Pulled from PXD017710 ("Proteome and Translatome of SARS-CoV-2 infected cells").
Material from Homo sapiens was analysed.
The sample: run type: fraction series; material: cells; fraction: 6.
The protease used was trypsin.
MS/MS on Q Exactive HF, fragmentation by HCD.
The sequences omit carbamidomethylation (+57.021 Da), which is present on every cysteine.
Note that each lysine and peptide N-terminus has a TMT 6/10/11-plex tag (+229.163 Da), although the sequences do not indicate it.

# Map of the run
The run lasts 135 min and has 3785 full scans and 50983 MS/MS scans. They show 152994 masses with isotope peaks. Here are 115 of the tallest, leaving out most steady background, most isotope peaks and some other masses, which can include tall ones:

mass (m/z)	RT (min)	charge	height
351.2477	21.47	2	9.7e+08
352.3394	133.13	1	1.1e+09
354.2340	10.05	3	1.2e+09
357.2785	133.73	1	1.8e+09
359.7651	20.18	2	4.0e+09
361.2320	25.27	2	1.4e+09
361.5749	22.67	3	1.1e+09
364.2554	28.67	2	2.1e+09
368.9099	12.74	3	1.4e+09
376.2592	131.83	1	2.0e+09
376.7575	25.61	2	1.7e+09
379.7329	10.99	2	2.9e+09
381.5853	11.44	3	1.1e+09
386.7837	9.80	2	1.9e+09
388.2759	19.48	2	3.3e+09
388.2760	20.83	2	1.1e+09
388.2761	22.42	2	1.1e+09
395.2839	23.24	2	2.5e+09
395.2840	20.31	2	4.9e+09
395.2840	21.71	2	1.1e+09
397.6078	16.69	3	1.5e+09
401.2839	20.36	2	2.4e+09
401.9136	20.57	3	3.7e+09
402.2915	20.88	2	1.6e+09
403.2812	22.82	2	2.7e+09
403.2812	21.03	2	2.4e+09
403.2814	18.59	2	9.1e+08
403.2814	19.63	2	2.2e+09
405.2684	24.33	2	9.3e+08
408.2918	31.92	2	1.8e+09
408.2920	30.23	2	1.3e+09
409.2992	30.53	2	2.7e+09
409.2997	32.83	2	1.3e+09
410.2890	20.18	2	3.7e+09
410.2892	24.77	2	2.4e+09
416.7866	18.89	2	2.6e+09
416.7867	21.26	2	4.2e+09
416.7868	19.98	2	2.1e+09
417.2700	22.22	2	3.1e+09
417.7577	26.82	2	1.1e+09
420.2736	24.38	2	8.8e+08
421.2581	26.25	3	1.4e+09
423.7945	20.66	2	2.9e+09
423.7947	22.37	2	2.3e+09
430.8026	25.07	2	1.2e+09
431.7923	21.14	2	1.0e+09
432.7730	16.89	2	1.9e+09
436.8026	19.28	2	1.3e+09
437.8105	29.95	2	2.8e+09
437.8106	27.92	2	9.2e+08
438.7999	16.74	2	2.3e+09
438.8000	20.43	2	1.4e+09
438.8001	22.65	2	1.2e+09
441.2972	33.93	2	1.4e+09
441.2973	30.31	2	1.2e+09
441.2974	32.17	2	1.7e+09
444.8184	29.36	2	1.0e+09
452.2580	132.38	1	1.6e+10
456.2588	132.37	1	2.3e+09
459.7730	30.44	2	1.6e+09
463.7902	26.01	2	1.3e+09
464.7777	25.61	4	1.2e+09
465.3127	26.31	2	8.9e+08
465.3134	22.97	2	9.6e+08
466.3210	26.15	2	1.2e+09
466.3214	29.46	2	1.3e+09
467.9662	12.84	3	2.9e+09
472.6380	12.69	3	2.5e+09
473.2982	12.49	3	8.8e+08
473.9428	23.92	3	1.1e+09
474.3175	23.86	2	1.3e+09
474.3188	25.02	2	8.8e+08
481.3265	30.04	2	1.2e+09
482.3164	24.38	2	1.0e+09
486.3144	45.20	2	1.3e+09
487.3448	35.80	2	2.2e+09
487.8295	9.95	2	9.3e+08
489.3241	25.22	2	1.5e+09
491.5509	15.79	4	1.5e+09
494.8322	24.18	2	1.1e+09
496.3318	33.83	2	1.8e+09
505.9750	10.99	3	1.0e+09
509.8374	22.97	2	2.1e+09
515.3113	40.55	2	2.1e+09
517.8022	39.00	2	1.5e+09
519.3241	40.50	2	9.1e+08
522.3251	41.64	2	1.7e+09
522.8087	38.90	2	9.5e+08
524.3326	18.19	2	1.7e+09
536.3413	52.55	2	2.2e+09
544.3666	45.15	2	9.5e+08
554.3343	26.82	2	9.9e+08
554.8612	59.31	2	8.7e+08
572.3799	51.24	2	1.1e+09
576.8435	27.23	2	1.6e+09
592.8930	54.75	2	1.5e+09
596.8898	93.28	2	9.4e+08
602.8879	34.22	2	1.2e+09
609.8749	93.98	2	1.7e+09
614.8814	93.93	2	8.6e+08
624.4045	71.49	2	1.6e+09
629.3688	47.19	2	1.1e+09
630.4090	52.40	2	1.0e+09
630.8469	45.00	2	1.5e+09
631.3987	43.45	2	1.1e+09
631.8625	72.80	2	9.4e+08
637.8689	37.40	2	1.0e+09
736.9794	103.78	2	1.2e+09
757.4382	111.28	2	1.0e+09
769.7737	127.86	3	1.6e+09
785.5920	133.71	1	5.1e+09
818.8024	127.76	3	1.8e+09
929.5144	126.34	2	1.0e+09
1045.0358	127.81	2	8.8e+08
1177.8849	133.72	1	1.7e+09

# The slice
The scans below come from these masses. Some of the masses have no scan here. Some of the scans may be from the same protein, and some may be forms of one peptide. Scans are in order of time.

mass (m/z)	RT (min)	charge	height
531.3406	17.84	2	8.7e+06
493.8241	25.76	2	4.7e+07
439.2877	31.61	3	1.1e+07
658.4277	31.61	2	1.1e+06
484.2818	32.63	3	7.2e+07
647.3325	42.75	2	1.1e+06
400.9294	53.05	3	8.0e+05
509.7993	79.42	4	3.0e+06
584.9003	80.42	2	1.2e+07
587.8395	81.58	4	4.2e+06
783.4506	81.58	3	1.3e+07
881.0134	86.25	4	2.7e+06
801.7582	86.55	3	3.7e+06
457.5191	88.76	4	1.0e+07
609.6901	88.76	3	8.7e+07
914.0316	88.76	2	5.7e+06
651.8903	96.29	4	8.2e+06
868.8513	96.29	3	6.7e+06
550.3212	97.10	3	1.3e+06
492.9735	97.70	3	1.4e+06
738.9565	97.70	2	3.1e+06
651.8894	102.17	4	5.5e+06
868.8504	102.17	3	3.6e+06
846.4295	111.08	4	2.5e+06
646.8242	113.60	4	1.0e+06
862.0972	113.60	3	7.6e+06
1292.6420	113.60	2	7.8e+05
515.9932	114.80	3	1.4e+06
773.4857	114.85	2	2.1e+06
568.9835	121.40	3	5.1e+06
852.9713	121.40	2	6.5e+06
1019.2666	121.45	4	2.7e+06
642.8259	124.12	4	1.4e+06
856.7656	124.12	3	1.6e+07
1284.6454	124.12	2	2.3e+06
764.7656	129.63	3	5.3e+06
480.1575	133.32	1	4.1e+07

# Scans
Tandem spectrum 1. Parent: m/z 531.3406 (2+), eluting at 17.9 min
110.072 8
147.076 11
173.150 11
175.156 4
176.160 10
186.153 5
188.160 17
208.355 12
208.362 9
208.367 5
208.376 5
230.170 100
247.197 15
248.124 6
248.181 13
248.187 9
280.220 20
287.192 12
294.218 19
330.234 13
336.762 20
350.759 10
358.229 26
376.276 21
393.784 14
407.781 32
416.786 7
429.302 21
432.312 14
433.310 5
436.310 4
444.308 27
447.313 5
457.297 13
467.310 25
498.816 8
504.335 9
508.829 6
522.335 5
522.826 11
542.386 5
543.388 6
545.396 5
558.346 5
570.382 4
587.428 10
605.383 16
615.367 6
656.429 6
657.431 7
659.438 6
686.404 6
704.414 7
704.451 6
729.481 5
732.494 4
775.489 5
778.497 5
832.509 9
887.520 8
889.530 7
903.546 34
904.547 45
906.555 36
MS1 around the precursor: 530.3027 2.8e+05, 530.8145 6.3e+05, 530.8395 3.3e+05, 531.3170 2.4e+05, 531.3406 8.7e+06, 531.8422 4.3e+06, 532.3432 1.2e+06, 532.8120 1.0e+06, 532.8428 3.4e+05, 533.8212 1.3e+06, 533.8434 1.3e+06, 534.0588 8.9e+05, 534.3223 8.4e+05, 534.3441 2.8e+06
Fragment annotation:
intact tag	230.170
b1+	287.192
a2+	330.234
b2+	358.229
y1+	376.276
a3+	429.302
y2+	447.313
b3+	457.297
y3+	504.335
p-H2O++	522.335
p-NH3++	522.826
b4+	558.346
y4+	605.383
b5+	615.367
b6+	686.404
y5+	704.451
y6+	775.489
Leading candidate: GAVTGAK
Assignment confidence: very strong, 99%
Protein: Perilipin-2 (PLIN2, Q99541)

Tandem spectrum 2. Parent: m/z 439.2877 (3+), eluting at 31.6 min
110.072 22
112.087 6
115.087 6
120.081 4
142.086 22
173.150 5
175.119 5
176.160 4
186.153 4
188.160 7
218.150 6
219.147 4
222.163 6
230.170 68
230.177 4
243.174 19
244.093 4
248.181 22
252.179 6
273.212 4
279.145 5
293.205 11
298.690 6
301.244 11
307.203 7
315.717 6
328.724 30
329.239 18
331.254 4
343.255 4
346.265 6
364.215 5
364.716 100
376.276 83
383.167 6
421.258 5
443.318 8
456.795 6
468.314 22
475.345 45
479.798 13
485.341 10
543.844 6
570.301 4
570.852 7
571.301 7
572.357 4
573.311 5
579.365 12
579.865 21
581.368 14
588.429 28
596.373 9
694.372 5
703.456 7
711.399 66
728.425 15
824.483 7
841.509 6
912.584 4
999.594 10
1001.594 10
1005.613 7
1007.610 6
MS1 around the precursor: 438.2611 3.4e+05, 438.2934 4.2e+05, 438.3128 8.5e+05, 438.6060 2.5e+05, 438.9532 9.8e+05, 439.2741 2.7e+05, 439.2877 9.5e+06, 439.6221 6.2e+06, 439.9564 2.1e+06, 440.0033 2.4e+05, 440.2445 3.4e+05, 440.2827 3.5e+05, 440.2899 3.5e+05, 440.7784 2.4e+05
Fragment annotation:
imm(R-NH3)	112.087
intact tag	230.170
b2++	243.174
QD internal	244.093
b3-NH3++	298.690
a1+	301.244
b3++	307.203
b1+	329.239
b4++	364.716
y1+	376.276
b5++	421.258
b2-NH3+	468.314
y2+	475.345
b2+	485.341
y3+	588.429
b3-NH3+	596.373
y4+	703.456
b4-NH3+	711.399
b4+	728.425
b5-NH3+	824.483
b5+	841.509
Leading candidate: VRQDLVK
Assignment confidence: very strong, 99%
Protein: Pyruvate dehydrogenase protein X component, mitochondrial (PDHX, O00330)

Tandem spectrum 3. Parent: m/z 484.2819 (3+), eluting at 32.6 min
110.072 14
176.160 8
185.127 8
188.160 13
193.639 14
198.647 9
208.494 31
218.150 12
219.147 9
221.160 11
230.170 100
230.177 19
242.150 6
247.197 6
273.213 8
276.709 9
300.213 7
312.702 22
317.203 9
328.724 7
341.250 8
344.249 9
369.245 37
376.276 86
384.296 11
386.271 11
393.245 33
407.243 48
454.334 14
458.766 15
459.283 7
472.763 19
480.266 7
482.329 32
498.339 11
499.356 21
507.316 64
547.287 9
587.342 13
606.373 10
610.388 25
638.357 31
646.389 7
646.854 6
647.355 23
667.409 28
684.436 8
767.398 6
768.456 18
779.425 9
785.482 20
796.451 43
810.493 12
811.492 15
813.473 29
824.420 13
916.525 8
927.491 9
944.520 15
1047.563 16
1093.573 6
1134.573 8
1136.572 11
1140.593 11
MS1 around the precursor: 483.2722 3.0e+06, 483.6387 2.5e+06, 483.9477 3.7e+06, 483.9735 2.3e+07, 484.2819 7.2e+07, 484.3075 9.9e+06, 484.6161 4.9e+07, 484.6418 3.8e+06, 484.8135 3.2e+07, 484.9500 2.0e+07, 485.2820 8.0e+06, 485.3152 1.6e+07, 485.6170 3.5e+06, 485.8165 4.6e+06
Fragment annotation:
b1++	193.639
intact tag	230.170
LQ internal	242.150
y1+	376.276
b1+	386.271
b5++	407.243
b6++	472.763
b2-NH3+	482.329
b2+	499.356
y2+	507.316
b3-NH3+	610.388
y3+	638.357
b4-NH3+	667.409
b4+	684.436
y4+	767.398
a5+	785.482
b5-NH3+	796.451
b5+	813.473
y5+	824.420
a6+	916.525
b6-NH3+	927.491
b6+	944.520
Leading candidate: RLQGEMMK
Assignment confidence: very strong, 99%
Protein: Vesicle-associated membrane protein-associated protein A (VAPA, Q9P0L0)

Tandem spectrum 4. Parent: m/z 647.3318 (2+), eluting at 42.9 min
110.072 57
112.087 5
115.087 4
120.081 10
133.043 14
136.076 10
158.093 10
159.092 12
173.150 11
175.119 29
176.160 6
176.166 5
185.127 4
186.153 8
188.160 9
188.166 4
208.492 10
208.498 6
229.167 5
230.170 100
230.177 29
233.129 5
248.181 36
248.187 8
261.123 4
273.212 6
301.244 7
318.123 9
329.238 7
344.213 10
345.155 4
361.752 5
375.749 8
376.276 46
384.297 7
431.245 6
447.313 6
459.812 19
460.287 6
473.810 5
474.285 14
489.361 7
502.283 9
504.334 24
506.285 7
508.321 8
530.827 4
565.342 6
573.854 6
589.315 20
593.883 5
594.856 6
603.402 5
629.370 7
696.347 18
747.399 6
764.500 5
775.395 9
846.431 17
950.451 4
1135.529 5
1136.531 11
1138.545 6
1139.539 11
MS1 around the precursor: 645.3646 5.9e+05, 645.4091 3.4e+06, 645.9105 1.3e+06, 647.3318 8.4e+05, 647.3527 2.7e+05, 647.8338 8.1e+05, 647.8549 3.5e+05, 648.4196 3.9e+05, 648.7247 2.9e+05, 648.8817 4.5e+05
Fragment annotation:
imm(R-NH3)	112.087
imm(C(cam))	133.043
y1-NH3+	158.093
imm(W)	159.092
y1+	175.119
intact tag	230.170
y2-NH3+	318.123
b1+	344.213
b2+	431.245
a3+	474.285
b3+	502.283
b4+	589.315
a5+	747.399
b5+	775.395
b6+	846.431
y8+	950.451
Leading candidate: NSASWALCR
Assignment confidence: very strong, 99%
Protein: E3 ubiquitin-protein ligase Midline-1 (MID1, O15344)

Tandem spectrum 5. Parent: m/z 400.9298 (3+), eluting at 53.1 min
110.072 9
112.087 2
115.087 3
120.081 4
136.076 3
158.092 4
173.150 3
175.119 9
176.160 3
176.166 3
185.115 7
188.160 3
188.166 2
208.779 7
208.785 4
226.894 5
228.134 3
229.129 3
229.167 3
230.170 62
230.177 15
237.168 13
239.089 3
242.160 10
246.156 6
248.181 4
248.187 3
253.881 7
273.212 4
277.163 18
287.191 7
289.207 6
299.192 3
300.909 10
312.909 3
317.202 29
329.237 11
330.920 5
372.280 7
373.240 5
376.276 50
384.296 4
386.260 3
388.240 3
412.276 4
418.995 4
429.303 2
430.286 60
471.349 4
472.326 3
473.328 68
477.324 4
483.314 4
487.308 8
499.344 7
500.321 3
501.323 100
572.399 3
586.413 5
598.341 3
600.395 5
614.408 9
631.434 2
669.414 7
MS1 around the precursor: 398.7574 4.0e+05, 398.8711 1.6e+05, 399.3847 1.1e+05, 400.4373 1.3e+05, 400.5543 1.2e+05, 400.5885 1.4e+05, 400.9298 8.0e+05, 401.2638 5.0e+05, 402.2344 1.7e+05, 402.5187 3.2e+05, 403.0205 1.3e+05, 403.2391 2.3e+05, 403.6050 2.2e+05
Fragment annotation:
IN internal	228.134
intact tag	230.170
y2++	237.168
a1+	289.207
b1+	317.202
y1+	376.276
b2-H2O+	412.276
b2+	430.286
y2+	473.328
b3-H2O+	483.314
b3+	501.323
a4+	586.413
b4+	614.408
Leading candidate: SLAINPK
Assignment confidence: very strong, 98%
Protein: Talin-2 (TLN2, Q9Y4G6)

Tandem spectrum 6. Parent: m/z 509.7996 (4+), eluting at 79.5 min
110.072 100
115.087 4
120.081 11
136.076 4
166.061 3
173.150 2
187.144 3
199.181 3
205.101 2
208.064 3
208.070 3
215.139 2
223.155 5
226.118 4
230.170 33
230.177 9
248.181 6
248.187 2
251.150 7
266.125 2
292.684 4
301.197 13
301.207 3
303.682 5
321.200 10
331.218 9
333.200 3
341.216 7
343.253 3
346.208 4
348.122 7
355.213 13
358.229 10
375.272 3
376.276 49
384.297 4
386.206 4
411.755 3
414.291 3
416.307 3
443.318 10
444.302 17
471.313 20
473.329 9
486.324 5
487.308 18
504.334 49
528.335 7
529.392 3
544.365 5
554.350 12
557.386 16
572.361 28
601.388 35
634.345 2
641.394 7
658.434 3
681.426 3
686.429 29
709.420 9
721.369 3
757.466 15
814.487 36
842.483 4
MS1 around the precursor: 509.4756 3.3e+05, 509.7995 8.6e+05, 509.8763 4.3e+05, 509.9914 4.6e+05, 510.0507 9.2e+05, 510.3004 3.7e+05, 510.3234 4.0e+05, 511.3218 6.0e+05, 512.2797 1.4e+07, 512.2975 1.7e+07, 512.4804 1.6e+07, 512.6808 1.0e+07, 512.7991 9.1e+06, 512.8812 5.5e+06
Fragment annotation:
imm(H)	110.072
LT-CO internal	187.144
LT internal	215.139
HI-CO internal	223.155
intact tag	230.170
HI internal	251.150
HQ internal	266.125
b1+	301.207
y3++	321.200
b5-H2O++	346.208
TMD internal	348.122
b5++	355.213
b2+	358.229
y1+	376.276
b6++	411.755
a3+	443.318
b3+	471.313
y2-H2O+	486.324
y2-NH3+	487.308
y2+	504.334
a4+	544.365
b4-H2O+	554.350
b4+	572.361
y3+	641.394
a5+	681.426
b5+	709.420
Leading candidate: AGLTHIITMDLHQK
Assignment confidence: weak, 50%
Other contenders: AGLTHLITMDLHQK (weak, 50%)
Mass alone cannot separate the I and L versions.
Protein: Phosphoribosyl pyrophosphate synthase-associated protein 1 (PRPSAP1, Q14558) (or a close relative)
Further peaks fit a co-eluting peptide: TLIEAGLPQK (3+), giving b2+ 444.302, b3+ 557.386, y3+ 601.388, b4+ 686.429, b5+ 757.466, b6+ 814.487

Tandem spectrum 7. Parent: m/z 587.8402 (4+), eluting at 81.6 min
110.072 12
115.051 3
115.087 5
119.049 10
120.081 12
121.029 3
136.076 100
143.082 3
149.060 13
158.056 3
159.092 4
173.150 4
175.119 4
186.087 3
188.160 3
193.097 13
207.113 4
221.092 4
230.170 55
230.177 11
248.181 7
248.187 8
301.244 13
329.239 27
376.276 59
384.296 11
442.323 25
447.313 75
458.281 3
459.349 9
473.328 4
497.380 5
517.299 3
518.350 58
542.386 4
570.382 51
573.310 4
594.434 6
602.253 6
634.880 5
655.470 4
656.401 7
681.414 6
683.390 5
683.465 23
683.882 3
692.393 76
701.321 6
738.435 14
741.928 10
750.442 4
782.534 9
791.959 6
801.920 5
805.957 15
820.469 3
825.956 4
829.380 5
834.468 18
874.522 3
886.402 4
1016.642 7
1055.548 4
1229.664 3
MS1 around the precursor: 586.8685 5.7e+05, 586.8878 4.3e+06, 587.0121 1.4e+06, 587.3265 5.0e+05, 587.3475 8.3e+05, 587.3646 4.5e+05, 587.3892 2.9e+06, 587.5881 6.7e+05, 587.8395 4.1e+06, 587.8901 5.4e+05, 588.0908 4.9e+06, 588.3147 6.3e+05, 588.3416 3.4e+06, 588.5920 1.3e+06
Fragment annotation:
AA-CO internal	115.087
imm(Y)	136.076
AA internal	143.082
QG internal	186.087
GY-CO internal	193.097
GY internal	221.092
intact tag	230.170
a1+	301.244
b1+	329.239
y1+	376.276
b2+	442.323
y2+	447.313
y3+	518.350
a3+	542.386
b3+	570.382
b9++	634.880
a4+	655.470
y4+	681.414
b10-H2O++	683.390
b4+	683.465
b10-NH3++	683.882
b10++	692.393
y5+	738.435
b11++	741.928
b5+	782.534
b12++	805.957
b13-NH3++	825.956
b13++	834.468
Leading candidate: VLQIVTNRDDVQGYAAK
Assignment confidence: very strong, 99%
Protein: AP-2 complex subunit alpha-1 (AP2A1, O95782)

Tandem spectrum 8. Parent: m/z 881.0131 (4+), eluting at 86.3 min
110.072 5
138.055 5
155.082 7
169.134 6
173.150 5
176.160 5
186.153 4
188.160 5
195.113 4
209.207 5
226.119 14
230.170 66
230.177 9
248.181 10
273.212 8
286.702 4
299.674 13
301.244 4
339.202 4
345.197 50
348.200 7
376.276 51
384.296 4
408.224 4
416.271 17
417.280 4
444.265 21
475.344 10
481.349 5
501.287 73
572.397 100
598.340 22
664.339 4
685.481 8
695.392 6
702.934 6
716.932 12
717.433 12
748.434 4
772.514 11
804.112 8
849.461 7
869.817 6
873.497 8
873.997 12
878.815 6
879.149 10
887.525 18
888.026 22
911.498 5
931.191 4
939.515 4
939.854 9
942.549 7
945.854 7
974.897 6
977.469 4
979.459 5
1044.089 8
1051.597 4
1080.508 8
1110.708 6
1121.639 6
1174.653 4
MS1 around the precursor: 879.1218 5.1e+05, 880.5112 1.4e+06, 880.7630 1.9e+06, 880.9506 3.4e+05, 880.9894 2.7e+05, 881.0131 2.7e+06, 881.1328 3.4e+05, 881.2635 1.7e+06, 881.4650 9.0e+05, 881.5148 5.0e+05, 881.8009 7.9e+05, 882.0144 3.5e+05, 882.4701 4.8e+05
Fragment annotation:
GP internal	155.082
PP internal	195.113
PQ internal	226.119
intact tag	230.170
y3++	286.702
PQI internal	339.202
b1+	345.197
y1+	376.276
a2+	416.271
b2+	444.265
y2+	475.344
b3+	501.287
y3+	572.397
b4+	598.340
PSEPRP internal	664.339
y4+	685.481
b5+	695.392
b10++	716.932
b10++ 13C	717.433
y5+	772.514
b13++	873.497
b13++ 13C	873.997
b21+++	878.815
b21+++ 13C	879.149
y14++	887.525
y14++ 13C	888.026
y17++	1044.089
y8+	1110.708
Leading candidate: DVGPPPPVSKPSEPRPSPEPQISIPVK with an M+2 precursor
Assignment confidence: very strong, 99%
Protein: Pyruvate dehydrogenase protein X component, mitochondrial (PDHX, O00330)

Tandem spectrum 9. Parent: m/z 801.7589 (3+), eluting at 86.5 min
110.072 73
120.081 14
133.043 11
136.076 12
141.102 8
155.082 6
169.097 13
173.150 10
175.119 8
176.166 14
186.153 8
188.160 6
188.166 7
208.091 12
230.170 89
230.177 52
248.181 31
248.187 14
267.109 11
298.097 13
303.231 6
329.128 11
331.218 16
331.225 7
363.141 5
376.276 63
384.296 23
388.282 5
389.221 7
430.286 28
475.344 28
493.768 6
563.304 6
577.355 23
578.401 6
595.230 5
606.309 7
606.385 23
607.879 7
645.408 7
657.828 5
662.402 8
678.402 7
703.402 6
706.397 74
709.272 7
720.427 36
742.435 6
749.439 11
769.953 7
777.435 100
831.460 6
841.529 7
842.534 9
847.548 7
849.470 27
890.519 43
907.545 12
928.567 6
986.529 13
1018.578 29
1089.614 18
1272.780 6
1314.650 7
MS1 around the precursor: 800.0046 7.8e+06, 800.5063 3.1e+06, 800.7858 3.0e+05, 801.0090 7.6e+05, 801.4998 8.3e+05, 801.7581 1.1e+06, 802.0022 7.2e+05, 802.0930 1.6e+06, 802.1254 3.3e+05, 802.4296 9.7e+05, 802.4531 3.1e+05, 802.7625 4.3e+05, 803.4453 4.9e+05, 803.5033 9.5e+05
Fragment annotation:
imm(H)	110.072
imm(F)	120.081
imm(C(cam))	133.043
AP-CO internal	141.102
AP internal	169.097
intact tag	230.170
HE internal	267.109
CH internal	298.097
PAC internal	329.128
b1+	331.218
y1+	376.276
b2+	430.286
y2+	475.344
y6++	493.768
b3+	577.355
PACHE internal	595.230
y3+	606.385
y9++	657.828
a4+	678.402
y4-NH3+	703.402
b4+	706.397
PACHEN internal	709.272
y4+	720.427
a5+	749.439
b5+	777.435
y5-H2O+	831.460
y5+	849.470
b6+	890.519
y6+	986.529
b7+	1018.578
b8+	1089.614
y9+	1314.650
Leading candidate: TVFEALQAPACHENMVK
Assignment confidence: very strong, 99%
Protein: AP-2 complex subunit alpha-1 (AP2A1, O95782)

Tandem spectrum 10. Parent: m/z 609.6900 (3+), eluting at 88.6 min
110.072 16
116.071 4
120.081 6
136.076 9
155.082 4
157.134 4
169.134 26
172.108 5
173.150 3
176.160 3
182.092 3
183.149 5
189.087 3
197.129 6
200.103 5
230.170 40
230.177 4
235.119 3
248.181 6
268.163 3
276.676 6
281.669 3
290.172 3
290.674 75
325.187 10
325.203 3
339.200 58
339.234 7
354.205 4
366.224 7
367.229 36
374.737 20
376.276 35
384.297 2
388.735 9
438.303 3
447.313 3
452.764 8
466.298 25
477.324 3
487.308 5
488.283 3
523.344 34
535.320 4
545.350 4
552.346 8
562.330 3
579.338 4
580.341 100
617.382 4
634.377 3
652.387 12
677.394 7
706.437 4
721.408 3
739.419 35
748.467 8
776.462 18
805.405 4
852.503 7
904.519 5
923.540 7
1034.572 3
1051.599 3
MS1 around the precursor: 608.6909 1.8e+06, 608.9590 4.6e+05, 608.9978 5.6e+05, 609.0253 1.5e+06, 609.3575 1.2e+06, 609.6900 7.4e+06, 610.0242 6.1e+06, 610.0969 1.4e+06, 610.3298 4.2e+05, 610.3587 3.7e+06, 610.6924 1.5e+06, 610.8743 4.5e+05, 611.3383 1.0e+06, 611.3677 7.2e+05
Fragment annotation:
imm(H)	110.072
imm(F)	120.081
PV-CO internal	169.134
QA-CO internal	172.108
PV internal	197.129
QA internal	200.103
intact tag	230.170
b3-H2O++	281.669
b3++	290.674
PVQ internal	325.187
b4++	339.200
a1+	339.234
b1+	367.229
y1+	376.276
b5++	388.735
a2+	438.303
b6++	452.764
b2+	466.298
b7++	488.283
y2+	523.344
a3+	552.346
b3-H2O+	562.330
b9-H2O++	579.338
b3+	580.341
y3-H2O+	634.377
y3+	652.387
b4+	677.394
y4-H2O+	721.408
y4+	739.419
a5+	748.467
b5+	776.462
y5+	852.503
b6+	904.519
y6+	923.540
y7-NH3+	1034.572
y7+	1051.599
Leading candidate: HVNPVQALSEFK
Assignment confidence: very strong, 99%
Protein: Catenin alpha-1 (CTNNA1, P35221)

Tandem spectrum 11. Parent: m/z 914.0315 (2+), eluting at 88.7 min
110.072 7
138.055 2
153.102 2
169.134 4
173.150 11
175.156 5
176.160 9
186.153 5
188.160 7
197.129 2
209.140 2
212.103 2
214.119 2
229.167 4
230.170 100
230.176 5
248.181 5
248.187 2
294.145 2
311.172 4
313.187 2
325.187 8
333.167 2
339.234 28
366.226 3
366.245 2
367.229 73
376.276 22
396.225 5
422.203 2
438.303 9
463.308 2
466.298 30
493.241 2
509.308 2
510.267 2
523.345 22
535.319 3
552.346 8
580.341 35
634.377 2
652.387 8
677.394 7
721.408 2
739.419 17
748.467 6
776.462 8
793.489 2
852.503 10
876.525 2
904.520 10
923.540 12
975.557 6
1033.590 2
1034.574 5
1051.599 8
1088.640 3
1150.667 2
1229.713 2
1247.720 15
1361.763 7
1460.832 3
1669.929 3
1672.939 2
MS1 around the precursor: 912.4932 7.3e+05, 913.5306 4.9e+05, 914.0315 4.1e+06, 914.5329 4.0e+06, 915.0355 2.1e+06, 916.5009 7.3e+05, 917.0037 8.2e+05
Same neutral mass as scan 10, in a different charge state and at about the same time. Shared peaks include scan 10's b6+, y1+, y2+, y3+, y4+, y5+, y6+ and y7+.
Fragment annotation:
imm(H)	110.072
PV-CO internal	169.134
PV internal	197.129
NP internal	212.103
VN internal	214.119
intact tag	230.170
VNP internal	311.172
QAL internal	313.187
PVQ internal	325.187
a1+	339.234
b1+	367.229
y1+	376.276
PVQA internal	396.225
a2+	438.303
b2+	466.298
PVQAL internal	509.308
y2+	523.345
a3+	552.346
b3+	580.341
y3-H2O+	634.377
y3+	652.387
b4+	677.394
y4-H2O+	721.408
y4+	739.419
a5+	748.467
b5+	776.462
y5+	852.503
a6+	876.525
b6+	904.520
y6+	923.540
b7+	975.557
y7-H2O+	1033.590
y7-NH3+	1034.574
y7+	1051.599
b8+	1088.640
y8+	1150.667
y9-H2O+	1229.713
y9+	1247.720
y10+	1361.763
y11+	1460.832
Leading candidate: HVNPVQALSEFK
Assignment confidence: very strong, 99%
Protein: Catenin alpha-1 (CTNNA1, P35221)

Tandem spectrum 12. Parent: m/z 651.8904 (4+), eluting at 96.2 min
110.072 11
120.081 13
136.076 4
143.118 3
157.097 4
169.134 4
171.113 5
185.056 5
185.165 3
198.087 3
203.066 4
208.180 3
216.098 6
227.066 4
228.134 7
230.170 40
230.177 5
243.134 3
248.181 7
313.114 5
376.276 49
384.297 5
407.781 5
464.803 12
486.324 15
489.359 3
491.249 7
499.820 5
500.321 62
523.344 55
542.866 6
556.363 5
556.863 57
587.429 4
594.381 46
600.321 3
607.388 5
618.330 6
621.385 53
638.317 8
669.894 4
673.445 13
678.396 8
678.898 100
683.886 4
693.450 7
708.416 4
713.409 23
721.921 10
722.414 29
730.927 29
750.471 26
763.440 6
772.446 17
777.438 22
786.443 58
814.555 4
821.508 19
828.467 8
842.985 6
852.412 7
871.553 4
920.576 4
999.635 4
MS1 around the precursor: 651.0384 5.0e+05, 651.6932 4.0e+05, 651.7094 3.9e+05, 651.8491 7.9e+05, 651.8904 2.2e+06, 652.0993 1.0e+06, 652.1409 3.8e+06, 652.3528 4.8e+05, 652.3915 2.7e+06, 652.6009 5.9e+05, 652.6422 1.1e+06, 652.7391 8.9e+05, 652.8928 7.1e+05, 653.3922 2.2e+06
Fragment annotation:
imm(F)	120.081
VA-CO internal	143.118
GV internal	157.097
VA internal	171.113
DS-H2O internal	185.056
SQ-H2O internal	198.087
DS internal	203.066
SQ internal	216.098
VQ internal	228.134
intact tag	230.170
LE internal	243.134
y1+	376.276
b3++	407.781
b5++	464.803
b6++	500.321
y2+	523.344
b7++	556.863
b1+	587.429
y3+	594.381
b8++	621.385
b9-H2O++	669.894
b9++	678.898
y4+	693.450
b10-H2O++	713.409
b10++	722.414
y5+	750.471
b11-H2O++	777.438
b11++	786.443
b3+	814.555
y6+	821.508
b12++	842.985
y7+	920.576
b6+	999.635
Leading candidate: KVQGGALEDSQLVAGVAFK
Assignment confidence: very strong, 99%
Protein: T-complex protein 1 subunit eta (CCT7, Q99832)

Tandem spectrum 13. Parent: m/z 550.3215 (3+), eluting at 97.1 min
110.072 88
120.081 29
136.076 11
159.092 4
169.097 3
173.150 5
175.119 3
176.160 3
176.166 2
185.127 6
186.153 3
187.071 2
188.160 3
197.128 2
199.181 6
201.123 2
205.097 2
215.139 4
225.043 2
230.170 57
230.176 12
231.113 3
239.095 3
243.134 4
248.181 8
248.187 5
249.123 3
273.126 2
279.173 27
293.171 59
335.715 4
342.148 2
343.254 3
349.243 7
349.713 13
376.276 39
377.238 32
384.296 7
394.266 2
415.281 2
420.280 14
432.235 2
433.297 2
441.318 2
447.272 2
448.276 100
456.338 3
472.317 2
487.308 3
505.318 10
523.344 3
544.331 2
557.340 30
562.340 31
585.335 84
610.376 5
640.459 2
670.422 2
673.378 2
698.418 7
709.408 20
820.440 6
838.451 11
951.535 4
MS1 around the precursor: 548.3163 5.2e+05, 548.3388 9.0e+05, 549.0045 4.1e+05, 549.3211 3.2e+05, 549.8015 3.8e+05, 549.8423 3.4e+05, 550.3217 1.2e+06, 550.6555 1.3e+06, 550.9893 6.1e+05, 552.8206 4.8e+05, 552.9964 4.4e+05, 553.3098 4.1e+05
Fragment annotation:
imm(H)	110.072
imm(F)	120.081
GE internal	187.071
FG internal	205.097
LE-CO internal	215.139
intact tag	230.170
LE internal	243.134
b3++	293.171
a1+	349.243
b4++	349.713
y1+	376.276
b1+	377.238
a2+	420.280
b2+	448.276
y2-H2O+	487.308
y2+	505.318
y3-H2O+	544.331
a3+	557.340
y3+	562.340
b3+	585.335
a4+	670.422
b4+	698.418
y4+	709.408
y5-H2O+	820.440
y5+	838.451
y6+	951.535
Leading candidate: FAHLLEFGEK
Assignment confidence: very strong, 99%
Protein: Transcription factor IIIB 90 kDa subunit (BRF1, Q92994)

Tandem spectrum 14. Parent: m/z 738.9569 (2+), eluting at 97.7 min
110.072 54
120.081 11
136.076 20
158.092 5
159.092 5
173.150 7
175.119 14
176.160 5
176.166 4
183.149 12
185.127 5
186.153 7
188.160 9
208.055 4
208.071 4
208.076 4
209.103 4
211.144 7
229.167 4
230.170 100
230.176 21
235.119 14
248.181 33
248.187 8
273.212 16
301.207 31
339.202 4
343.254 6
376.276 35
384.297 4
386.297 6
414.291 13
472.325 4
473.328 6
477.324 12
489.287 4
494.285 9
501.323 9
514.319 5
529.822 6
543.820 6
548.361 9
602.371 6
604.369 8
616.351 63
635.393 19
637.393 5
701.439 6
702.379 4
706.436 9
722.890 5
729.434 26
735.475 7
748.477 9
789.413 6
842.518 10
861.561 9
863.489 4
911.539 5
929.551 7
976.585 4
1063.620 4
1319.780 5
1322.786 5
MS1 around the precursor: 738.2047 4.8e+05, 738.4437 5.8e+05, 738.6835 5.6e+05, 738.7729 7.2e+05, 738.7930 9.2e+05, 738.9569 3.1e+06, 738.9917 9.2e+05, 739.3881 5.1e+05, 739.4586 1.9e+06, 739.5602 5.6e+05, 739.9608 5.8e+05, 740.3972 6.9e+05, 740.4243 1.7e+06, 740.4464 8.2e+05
Fragment annotation:
intact tag	230.170
a1+	273.212
b1+	301.207
y1+	376.276
a2+	386.297
b2+	414.291
a3+	473.328
y2+	477.324
b3+	501.323
y3+	548.361
b4+	616.351
y4+	635.393
a5+	701.439
b5+	729.434
y5+	748.477
b6+	842.518
y6+	861.561
b7-H2O+	911.539
b7+	929.551
y7+	976.585
y8+	1063.620
Leading candidate: ALSDLISATK
Assignment confidence: very strong, 99%
Protein: Talin-2 (TLN2, Q9Y4G6)

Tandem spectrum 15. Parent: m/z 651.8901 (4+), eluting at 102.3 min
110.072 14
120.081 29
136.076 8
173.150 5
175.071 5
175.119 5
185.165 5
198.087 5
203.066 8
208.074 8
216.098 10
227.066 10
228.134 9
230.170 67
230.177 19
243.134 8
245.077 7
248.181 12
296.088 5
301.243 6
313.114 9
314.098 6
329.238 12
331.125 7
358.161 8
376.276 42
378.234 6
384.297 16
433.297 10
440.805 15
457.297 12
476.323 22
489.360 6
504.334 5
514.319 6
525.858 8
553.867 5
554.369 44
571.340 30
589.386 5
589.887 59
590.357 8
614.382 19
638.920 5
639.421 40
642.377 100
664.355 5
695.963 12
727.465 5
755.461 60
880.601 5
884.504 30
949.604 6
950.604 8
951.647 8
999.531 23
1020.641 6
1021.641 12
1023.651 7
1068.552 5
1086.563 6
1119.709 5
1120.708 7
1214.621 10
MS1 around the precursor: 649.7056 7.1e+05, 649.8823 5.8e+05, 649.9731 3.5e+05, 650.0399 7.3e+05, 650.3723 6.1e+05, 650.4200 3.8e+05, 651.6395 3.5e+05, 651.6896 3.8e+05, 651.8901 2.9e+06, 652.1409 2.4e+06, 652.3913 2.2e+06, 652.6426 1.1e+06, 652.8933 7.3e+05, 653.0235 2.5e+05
Fragment annotation:
imm(F)	120.081
DS-CO internal	175.071
SQ-H2O internal	198.087
DS internal	203.066
SQ internal	216.098
ED-H2O internal	227.066
VAG internal	228.134
intact tag	230.170
LE internal	243.134
ED internal	245.077
a1+	301.243
DSQ-H2O internal	313.114
b1+	329.238
DSQ internal	331.125
LED internal	358.161
y1+	376.276
y3++	440.805
b2+	457.297
y4++	476.323
b3+	514.319
y5++	525.858
y6++	554.369
b4+	571.340
y7++	589.887
a5+	614.382
y8++	639.421
b5+	642.377
y9++	695.963
a6+	727.465
b6+	755.461
y3+	880.601
b7+	884.504
y4+	951.647
b8+	999.531
b9-H2O+	1068.552
b9+	1086.563
b10+	1214.621
Leading candidate: VQGGALEDSQLVAGVAFKK
Assignment confidence: very strong, 99%
Protein: T-complex protein 1 subunit eta (CCT7, Q99832)

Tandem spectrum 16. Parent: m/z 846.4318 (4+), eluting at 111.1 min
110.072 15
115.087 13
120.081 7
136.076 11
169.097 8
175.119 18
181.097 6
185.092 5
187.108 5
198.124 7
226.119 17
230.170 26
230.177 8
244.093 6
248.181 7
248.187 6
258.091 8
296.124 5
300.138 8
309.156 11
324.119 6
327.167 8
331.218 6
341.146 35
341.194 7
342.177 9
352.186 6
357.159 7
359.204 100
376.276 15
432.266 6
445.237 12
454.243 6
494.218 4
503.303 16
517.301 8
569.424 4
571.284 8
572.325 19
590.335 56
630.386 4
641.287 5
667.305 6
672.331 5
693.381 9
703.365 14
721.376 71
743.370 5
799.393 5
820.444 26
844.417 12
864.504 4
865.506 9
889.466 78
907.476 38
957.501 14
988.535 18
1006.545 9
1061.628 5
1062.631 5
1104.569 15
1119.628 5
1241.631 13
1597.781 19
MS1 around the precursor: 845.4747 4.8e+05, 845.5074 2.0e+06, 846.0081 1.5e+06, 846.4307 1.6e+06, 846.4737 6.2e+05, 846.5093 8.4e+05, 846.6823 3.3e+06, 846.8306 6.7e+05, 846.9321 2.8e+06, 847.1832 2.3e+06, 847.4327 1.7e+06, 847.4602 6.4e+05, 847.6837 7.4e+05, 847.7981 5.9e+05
Fragment annotation:
imm(H)	110.072
imm(F)	120.081
VS-H2O internal	169.097
y1+	175.119
PS internal	185.092
VS internal	187.108
PQ-CO internal	198.124
PQ internal	226.119
intact tag	230.170
QD internal	244.093
PC internal	258.091
PTQ-H2O internal	309.156
PTQ internal	327.167
b1+	331.218
PQD internal	341.146
y3-H2O+	341.194
y3-NH3+	342.177
PCV internal	357.159
y3+	359.204
b2+	432.266
PCVH internal	494.218
b3+	503.303
y5+	571.284
b4-H2O+	572.325
b4+	590.335
PCVHF internal	641.287
PQDPTQ internal	667.305
y6+	672.331
a5+	693.381
b5-H2O+	703.365
b5+	721.376
y7+	743.370
y14++	799.393
b6+	820.444
y8+	844.417
b7-H2O+	889.466
b7+	907.476
y9+	957.501
b8-H2O+	988.535
b8+	1006.545
y10+	1104.569
b9+	1119.628
y11+	1241.631
y14+	1597.781
Leading candidate: TTASMVSVLPQDPTQPCVHFLTATPDPSR
Assignment confidence: very strong, 99%
Protein: Secernin-2 (SCRN2, Q96FV2)

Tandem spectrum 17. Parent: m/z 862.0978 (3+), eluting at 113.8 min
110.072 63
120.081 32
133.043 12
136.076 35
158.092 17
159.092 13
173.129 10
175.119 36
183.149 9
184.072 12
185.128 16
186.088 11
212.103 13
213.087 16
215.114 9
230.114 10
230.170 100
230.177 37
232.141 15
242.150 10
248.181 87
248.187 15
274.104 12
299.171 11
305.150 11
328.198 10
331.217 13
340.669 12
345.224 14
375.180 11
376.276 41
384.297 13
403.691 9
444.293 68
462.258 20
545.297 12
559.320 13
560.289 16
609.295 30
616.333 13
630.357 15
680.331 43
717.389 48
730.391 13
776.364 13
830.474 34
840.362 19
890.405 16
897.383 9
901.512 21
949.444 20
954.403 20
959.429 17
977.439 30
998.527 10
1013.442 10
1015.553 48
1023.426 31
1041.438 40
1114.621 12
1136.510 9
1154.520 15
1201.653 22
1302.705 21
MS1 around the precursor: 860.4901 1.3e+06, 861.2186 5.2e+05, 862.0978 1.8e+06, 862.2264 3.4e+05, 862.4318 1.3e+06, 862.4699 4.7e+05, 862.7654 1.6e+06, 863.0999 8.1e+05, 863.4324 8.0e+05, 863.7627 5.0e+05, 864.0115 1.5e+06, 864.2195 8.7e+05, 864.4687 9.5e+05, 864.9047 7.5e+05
Fragment annotation:
imm(C(cam))	133.043
y1-NH3+	158.092
y1+	175.119
AL internal	185.128
NA internal	186.088
QT-H2O internal	212.103
y2-NH3+	215.114
QT internal	230.114
intact tag	230.170
y2+	232.141
IQ internal	242.150
SAD internal	274.104
NAL internal	299.171
y3-NH3+	328.198
b1+	331.217
y3+	345.224
y4+	444.293
b2+	462.258
b3-CH4SO+	545.297
y5+	559.320
b3+	609.295
b4-CH4SO+	616.333
y6+	630.357
b4+	680.331
y7+	717.389
b5-CH4SO+	776.364
y8+	830.474
b5+	840.362
b7-CH4SO+	890.405
b6+	897.383
y9+	901.512
b7+	954.403
b8-CH4SO+	977.439
y10-NH3+	998.527
a8+	1013.442
y10+	1015.553
b8-H2O+	1023.426
b8+	1041.438
y11+	1114.621
b9-H2O+	1136.510
b9+	1154.520
y12+	1201.653
y13+	1302.705
Leading candidate: TMM[Oxidation]ACGGSIQTSVNALSADVLGR
Assignment confidence: strong, 95%
Protein: T-complex protein 1 subunit eta (CCT7, Q99832)

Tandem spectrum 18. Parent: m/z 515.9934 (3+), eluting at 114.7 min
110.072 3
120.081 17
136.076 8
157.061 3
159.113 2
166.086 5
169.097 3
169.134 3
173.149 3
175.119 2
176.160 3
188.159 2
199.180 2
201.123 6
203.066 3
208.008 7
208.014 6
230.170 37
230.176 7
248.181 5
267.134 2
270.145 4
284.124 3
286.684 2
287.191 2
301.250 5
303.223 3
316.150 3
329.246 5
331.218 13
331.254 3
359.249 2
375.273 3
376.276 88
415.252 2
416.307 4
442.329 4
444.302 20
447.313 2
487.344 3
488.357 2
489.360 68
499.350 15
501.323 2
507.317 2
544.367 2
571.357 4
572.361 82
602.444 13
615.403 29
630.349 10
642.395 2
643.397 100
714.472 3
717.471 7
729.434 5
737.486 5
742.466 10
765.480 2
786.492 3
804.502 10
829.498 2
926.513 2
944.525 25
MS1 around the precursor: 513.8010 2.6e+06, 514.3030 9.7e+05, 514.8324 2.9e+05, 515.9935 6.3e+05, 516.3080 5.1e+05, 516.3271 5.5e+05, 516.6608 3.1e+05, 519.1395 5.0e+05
Fragment annotation:
SD internal	203.066
intact tag	230.170
a1+	303.223
SDL internal	316.150
b1+	331.218
y1-NH3+	359.249
y1+	376.276
a2+	416.307
b2+	444.302
a3+	487.344
y2+	489.360
y8-H2O++	507.317
a4+	544.367
b4+	572.361
y3+	602.444
a5+	615.403
b5+	643.397
a6+	714.472
y4+	717.471
b6+	742.466
y5-H2O+	786.492
y5+	804.502
b7+	829.498
b8-H2O+	926.513
b8+	944.525
Leading candidate: TLAGAVSDLLK
Assignment confidence: very strong, 99%
Protein: Talin-2 (TLN2, Q9Y4G6)

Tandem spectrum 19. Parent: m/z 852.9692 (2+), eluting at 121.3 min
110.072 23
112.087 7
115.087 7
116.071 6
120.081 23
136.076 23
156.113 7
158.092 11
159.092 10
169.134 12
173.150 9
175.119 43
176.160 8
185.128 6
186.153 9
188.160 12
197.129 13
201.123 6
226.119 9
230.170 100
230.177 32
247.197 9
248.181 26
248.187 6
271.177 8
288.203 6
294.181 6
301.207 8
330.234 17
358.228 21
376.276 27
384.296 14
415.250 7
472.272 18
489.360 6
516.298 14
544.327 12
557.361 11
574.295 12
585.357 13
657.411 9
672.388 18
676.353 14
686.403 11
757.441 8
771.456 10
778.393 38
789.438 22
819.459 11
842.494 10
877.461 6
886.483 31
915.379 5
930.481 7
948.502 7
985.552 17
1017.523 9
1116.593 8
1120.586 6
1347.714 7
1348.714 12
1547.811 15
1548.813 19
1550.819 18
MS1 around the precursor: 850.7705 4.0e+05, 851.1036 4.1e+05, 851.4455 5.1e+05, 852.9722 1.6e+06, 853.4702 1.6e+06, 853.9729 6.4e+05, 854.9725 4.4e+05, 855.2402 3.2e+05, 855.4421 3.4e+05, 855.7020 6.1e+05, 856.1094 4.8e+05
Fragment annotation:
imm(R-NH3)	112.087
y1-NH3+	158.092
y1+	175.119
intact tag	230.170
y2-NH3+	271.177
y2+	288.203
a1+	330.234
b1+	358.228
b2+	415.250
b3+	472.272
a4+	557.361
b4+	585.357
b5+	686.403
b6+	757.441
y7+	819.459
b7+	886.483
y8+	948.502
b8+	985.552
b9+	1116.593
y10+	1120.586
y13+	1347.714
Leading candidate: QGGITAEVMMGILR
Assignment confidence: very strong, 99%
Protein: Secernin-2 (SCRN2, Q96FV2)

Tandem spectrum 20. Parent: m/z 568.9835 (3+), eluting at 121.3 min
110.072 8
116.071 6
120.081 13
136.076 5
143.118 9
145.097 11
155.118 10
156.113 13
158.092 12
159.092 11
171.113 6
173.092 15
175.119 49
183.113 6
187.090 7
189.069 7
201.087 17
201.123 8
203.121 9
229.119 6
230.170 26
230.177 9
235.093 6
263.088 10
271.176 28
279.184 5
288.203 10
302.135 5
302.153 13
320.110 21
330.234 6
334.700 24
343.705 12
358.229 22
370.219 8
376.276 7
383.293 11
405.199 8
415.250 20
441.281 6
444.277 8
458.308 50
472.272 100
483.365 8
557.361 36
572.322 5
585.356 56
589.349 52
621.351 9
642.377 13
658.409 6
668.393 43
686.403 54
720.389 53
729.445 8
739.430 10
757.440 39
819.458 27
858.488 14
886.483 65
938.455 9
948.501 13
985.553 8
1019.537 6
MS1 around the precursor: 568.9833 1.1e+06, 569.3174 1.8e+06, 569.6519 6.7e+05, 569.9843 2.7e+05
Same neutral mass as scan 19, at another charge and at about the same time. Shared peaks include scan 19's b5+, b6+, b7+, b8+, y1+, y2+, y7+ and y8+.
Fragment annotation:
GI-CO internal	143.118
TA-CO internal	145.097
y1-NH3+	158.092
GI internal	171.113
TA internal	173.092
y1+	175.119
MG internal	189.069
AE internal	201.087
EV-CO internal	201.123
EV internal	229.119
intact tag	230.170
MM-CO internal	235.093
MM internal	263.088
y2-NH3+	271.176
y2+	288.203
TAE internal	302.135
MGI internal	302.153
MMG internal	320.110
a1+	330.234
b1+	358.229
b2+	415.250
y4-NH3+	441.281
a3+	444.277
y4+	458.308
b3+	472.272
a4+	557.361
y5-NH3+	572.322
b4+	585.356
y5+	589.349
a5+	658.409
b5-H2O+	668.393
b5+	686.403
y6+	720.389
a6+	729.445
b6-H2O+	739.430
b6+	757.440
y7+	819.458
a7+	858.488
b7+	886.483
y8+	948.501
b8+	985.553
y9+	1019.537
Leading candidate: QGGITAEVMMGILR
Assignment confidence: very strong, 99%
Protein: Secernin-2 (SCRN2, Q96FV2)

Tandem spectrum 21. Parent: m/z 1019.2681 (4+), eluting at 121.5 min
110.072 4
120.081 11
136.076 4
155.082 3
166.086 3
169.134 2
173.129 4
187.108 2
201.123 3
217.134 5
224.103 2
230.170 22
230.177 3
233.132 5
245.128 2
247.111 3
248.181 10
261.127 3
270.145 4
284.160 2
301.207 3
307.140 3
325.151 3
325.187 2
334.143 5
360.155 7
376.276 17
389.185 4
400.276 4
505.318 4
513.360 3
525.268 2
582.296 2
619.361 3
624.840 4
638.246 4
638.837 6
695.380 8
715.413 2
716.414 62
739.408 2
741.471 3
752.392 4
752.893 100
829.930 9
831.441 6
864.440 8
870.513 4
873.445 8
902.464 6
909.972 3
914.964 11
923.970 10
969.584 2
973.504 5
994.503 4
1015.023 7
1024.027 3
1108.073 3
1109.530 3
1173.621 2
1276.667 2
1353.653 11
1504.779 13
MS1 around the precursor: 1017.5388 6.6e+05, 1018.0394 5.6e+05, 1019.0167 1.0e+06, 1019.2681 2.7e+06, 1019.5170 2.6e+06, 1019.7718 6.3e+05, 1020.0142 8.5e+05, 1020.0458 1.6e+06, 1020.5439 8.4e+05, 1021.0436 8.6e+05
Fragment annotation:
imm(F)	120.081
imm(Y)	136.076
PG internal	155.082
TV-CO internal	173.129
VS internal	187.108
TV internal	201.123
PF-CO internal	217.134
intact tag	230.170
M[Oxidation]L-CO internal	233.132
PF internal	245.128
VM[Oxidation] internal	247.111
M[Oxidation]L internal	261.127
SVM[Oxidation] internal	334.143
PFD internal	360.155
y1+	376.276
M[Oxidation]LQ internal	389.185
y2+	505.318
a2+	525.268
b8++	582.296
y3+	619.361
PFDYD internal	638.246
b9++	638.837
b10++	695.380
y4+	716.414
b11++	752.893
b13++	829.930
y5+	831.441
b14-H2O++	864.440
b14++	873.445
b15-H2O++	914.964
b15++	923.970
b16++	973.504
y6+	994.503
b17-H2O++	1015.023
b17++	1024.027
b19-H2O++	1108.073
y7+	1109.530
b9+	1276.667
y9+	1353.653
b11+	1504.779
Leading candidate: YCVRPNSGIIDPGSTVTVSVM[Oxidation]LQPFDYDPNEK with an M+1 precursor
Assignment confidence: very strong, 98%
Protein: Vesicle-associated membrane protein-associated protein A (VAPA, Q9P0L0)

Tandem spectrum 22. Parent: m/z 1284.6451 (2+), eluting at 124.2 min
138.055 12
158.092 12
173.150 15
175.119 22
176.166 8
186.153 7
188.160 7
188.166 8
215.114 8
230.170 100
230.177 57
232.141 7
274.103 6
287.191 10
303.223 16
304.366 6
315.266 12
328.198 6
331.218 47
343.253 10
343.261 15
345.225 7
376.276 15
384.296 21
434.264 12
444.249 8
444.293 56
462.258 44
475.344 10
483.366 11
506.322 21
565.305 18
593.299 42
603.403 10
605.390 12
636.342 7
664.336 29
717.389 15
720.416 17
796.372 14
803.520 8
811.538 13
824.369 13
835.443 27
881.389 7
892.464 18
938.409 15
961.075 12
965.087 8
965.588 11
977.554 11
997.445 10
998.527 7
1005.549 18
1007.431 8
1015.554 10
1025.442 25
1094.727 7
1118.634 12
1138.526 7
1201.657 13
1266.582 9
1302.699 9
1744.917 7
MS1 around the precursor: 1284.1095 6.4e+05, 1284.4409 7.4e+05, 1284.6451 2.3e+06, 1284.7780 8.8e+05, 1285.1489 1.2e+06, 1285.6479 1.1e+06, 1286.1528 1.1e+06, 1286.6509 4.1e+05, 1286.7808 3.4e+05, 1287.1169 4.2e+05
Compared with scan 17, this peptide measures about 16.00 Da lighter. The peaks in common include that scan's y1+, y2+, y3+, y4+, y7+, y10+, y12+ and y13+. Shifted by that mass: that scan's b3+ to 593.299, b4+ to 664.336, b5+ to 824.369, b6+ to 881.389, b7+ to 938.409.
Fragment annotation:
y1-NH3+	158.092
y1+	175.119
y2-NH3+	215.114
intact tag	230.170
y2+	232.141
SAD internal	274.103
a1+	303.223
y3-NH3+	328.198
b1+	331.218
y3+	345.225
a2+	434.264
b2-H2O+	444.249
y4+	444.293
b2+	462.258
a3+	565.305
b3+	593.299
a4+	636.342
b4+	664.336
y7+	717.389
a5+	796.372
b5+	824.369
y17-H2O++	835.443
b6+	881.389
b7+	938.409
a8+	997.445
y10-NH3+	998.527
b8-H2O+	1007.431
y10+	1015.554
b8+	1025.442
b9+	1138.526
y12+	1201.657
b10+	1266.582
y13+	1302.699
y18+	1744.917
Leading candidate: TMMACGGSIQTSVNALSADVLGR
Assignment confidence: very strong, 99%
Protein: T-complex protein 1 subunit eta (CCT7, Q99832)

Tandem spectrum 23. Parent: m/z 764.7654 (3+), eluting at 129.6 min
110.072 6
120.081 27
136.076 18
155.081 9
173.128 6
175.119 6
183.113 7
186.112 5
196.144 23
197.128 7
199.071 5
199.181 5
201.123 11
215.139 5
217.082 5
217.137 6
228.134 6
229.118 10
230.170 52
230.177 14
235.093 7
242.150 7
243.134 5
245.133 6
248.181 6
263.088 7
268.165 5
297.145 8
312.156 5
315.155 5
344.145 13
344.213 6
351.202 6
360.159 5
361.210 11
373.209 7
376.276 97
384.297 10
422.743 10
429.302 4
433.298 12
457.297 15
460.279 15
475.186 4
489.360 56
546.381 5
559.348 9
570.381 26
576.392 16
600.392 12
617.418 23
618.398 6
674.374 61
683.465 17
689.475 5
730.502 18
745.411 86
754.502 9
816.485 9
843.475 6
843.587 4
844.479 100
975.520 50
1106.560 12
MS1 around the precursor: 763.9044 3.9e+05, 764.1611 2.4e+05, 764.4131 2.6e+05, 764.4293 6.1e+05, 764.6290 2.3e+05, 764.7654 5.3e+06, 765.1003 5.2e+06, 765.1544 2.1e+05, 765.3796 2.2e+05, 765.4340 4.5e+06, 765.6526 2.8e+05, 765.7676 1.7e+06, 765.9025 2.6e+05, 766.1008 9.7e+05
Fragment annotation:
LD-CO internal	201.123
ML-CO internal	217.137
LD internal	229.118
intact tag	230.170
MM-CO internal	235.093
LQ internal	242.150
ML internal	245.133
MM internal	263.088
LDD internal	344.145
MLD internal	360.159
b1+	361.210
y1+	376.276
b2+	460.279
MLDD internal	475.186
y2+	489.360
b3+	559.348
y3-NH3+	600.392
y3+	617.418
b4+	674.374
y4+	730.502
b5+	745.411
a6+	816.485
y5+	843.587
b6+	844.479
b7+	975.520
b8+	1106.560
Leading candidate: MVVDAVMMLDDLLQLK
Assignment confidence: very strong, 99%
Protein: T-complex protein 1 subunit eta (CCT7, Q99832)

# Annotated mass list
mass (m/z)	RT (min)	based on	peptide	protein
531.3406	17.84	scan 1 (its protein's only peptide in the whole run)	GAVTGAK	PLIN2 (rests on one peptide)
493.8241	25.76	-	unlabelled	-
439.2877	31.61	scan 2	VRQDLVK	PDHX
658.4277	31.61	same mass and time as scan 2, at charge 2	VRQDLVK	PDHX
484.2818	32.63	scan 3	RLQGEMMK	VAPA
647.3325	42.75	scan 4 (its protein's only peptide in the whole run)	NSASWALCR	MID1 (rests on one peptide)
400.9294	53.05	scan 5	SLAINPK	TLN2
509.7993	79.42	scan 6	AGLTHIITMDLHQK (I or L uncertain)	PRPSAP1 (or a close relative)
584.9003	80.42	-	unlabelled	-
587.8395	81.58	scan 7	VLQIVTNRDDVQGYAAK	AP2A1
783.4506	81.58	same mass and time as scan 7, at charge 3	VLQIVTNRDDVQGYAAK	AP2A1
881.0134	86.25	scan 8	DVGPPPPVSKPSEPRPSPEPQISIPVK with an M+2 precursor	PDHX
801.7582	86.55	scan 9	TVFEALQAPACHENMVK	AP2A1
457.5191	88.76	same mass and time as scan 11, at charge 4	HVNPVQALSEFK	CTNNA1
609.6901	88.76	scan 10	HVNPVQALSEFK	CTNNA1
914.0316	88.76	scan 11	HVNPVQALSEFK	CTNNA1
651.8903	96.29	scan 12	KVQGGALEDSQLVAGVAFK	CCT7
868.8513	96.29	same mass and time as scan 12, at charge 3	KVQGGALEDSQLVAGVAFK	CCT7
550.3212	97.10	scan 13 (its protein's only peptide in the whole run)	FAHLLEFGEK	BRF1 (rests on one peptide)
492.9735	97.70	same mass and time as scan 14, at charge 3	ALSDLISATK	TLN2
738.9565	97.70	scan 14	ALSDLISATK	TLN2
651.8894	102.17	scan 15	VQGGALEDSQLVAGVAFKK	CCT7
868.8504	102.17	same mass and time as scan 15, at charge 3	VQGGALEDSQLVAGVAFKK	CCT7
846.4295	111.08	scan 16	TTASMVSVLPQDPTQPCVHFLTATPDPSR	SCRN2
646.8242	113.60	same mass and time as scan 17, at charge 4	TMM[Oxidation]ACGGSIQTSVNALSADVLGR	CCT7
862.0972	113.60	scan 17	TMM[Oxidation]ACGGSIQTSVNALSADVLGR	CCT7
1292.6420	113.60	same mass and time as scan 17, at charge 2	TMM[Oxidation]ACGGSIQTSVNALSADVLGR	CCT7
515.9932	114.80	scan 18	TLAGAVSDLLK	TLN2
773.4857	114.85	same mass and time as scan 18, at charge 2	TLAGAVSDLLK	TLN2
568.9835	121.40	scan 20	QGGITAEVMMGILR	SCRN2
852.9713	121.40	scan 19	QGGITAEVMMGILR	SCRN2
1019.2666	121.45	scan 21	YCVRPNSGIIDPGSTVTVSVM[Oxidation]LQPFDYDPNEK with an M+1 precursor	VAPA
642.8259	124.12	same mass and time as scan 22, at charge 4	TMMACGGSIQTSVNALSADVLGR	CCT7
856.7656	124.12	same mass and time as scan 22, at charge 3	TMMACGGSIQTSVNALSADVLGR	CCT7
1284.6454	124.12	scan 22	TMMACGGSIQTSVNALSADVLGR	CCT7
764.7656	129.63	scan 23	MVVDAVMMLDDLLQLK	CCT7
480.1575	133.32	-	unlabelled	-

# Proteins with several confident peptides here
- Scans 2 and 8: 2 peptides of Pyruvate dehydrogenase protein X component, mitochondrial (PDHX, O00330). These scans cover residues 146-172 and 315-321 of its 501 residues.
- Scans 3 and 21: 2 peptides of Vesicle-associated membrane protein-associated protein A (VAPA, Q9P0L0). These scans cover residues 59-90 and 181-188 of its 249 residues.
- Scans 5, 14 and 18: 3 peptides of Talin-2 (TLN2, Q9Y4G6). These scans cover residues 617-627, 1621-1627 and 2091-2100 of its 2542 residues.
- Scans 7 and 9: 2 peptides of AP-2 complex subunit alpha-1 (AP2A1, O95782). These scans cover residues 465-498 of its 977 residues.
- Scans 12, 15, 17, 22 and 23: 4 peptides of T-complex protein 1 subunit eta (CCT7, Q99832). These scans cover residues 178-193, 199-218 and 322-344 of its 543 residues.
- Scans 16, 19 and 20: 2 peptides of Secernin-2 (SCRN2, Q96FV2). These scans cover residues 257-270 and 285-313 of its 425 residues.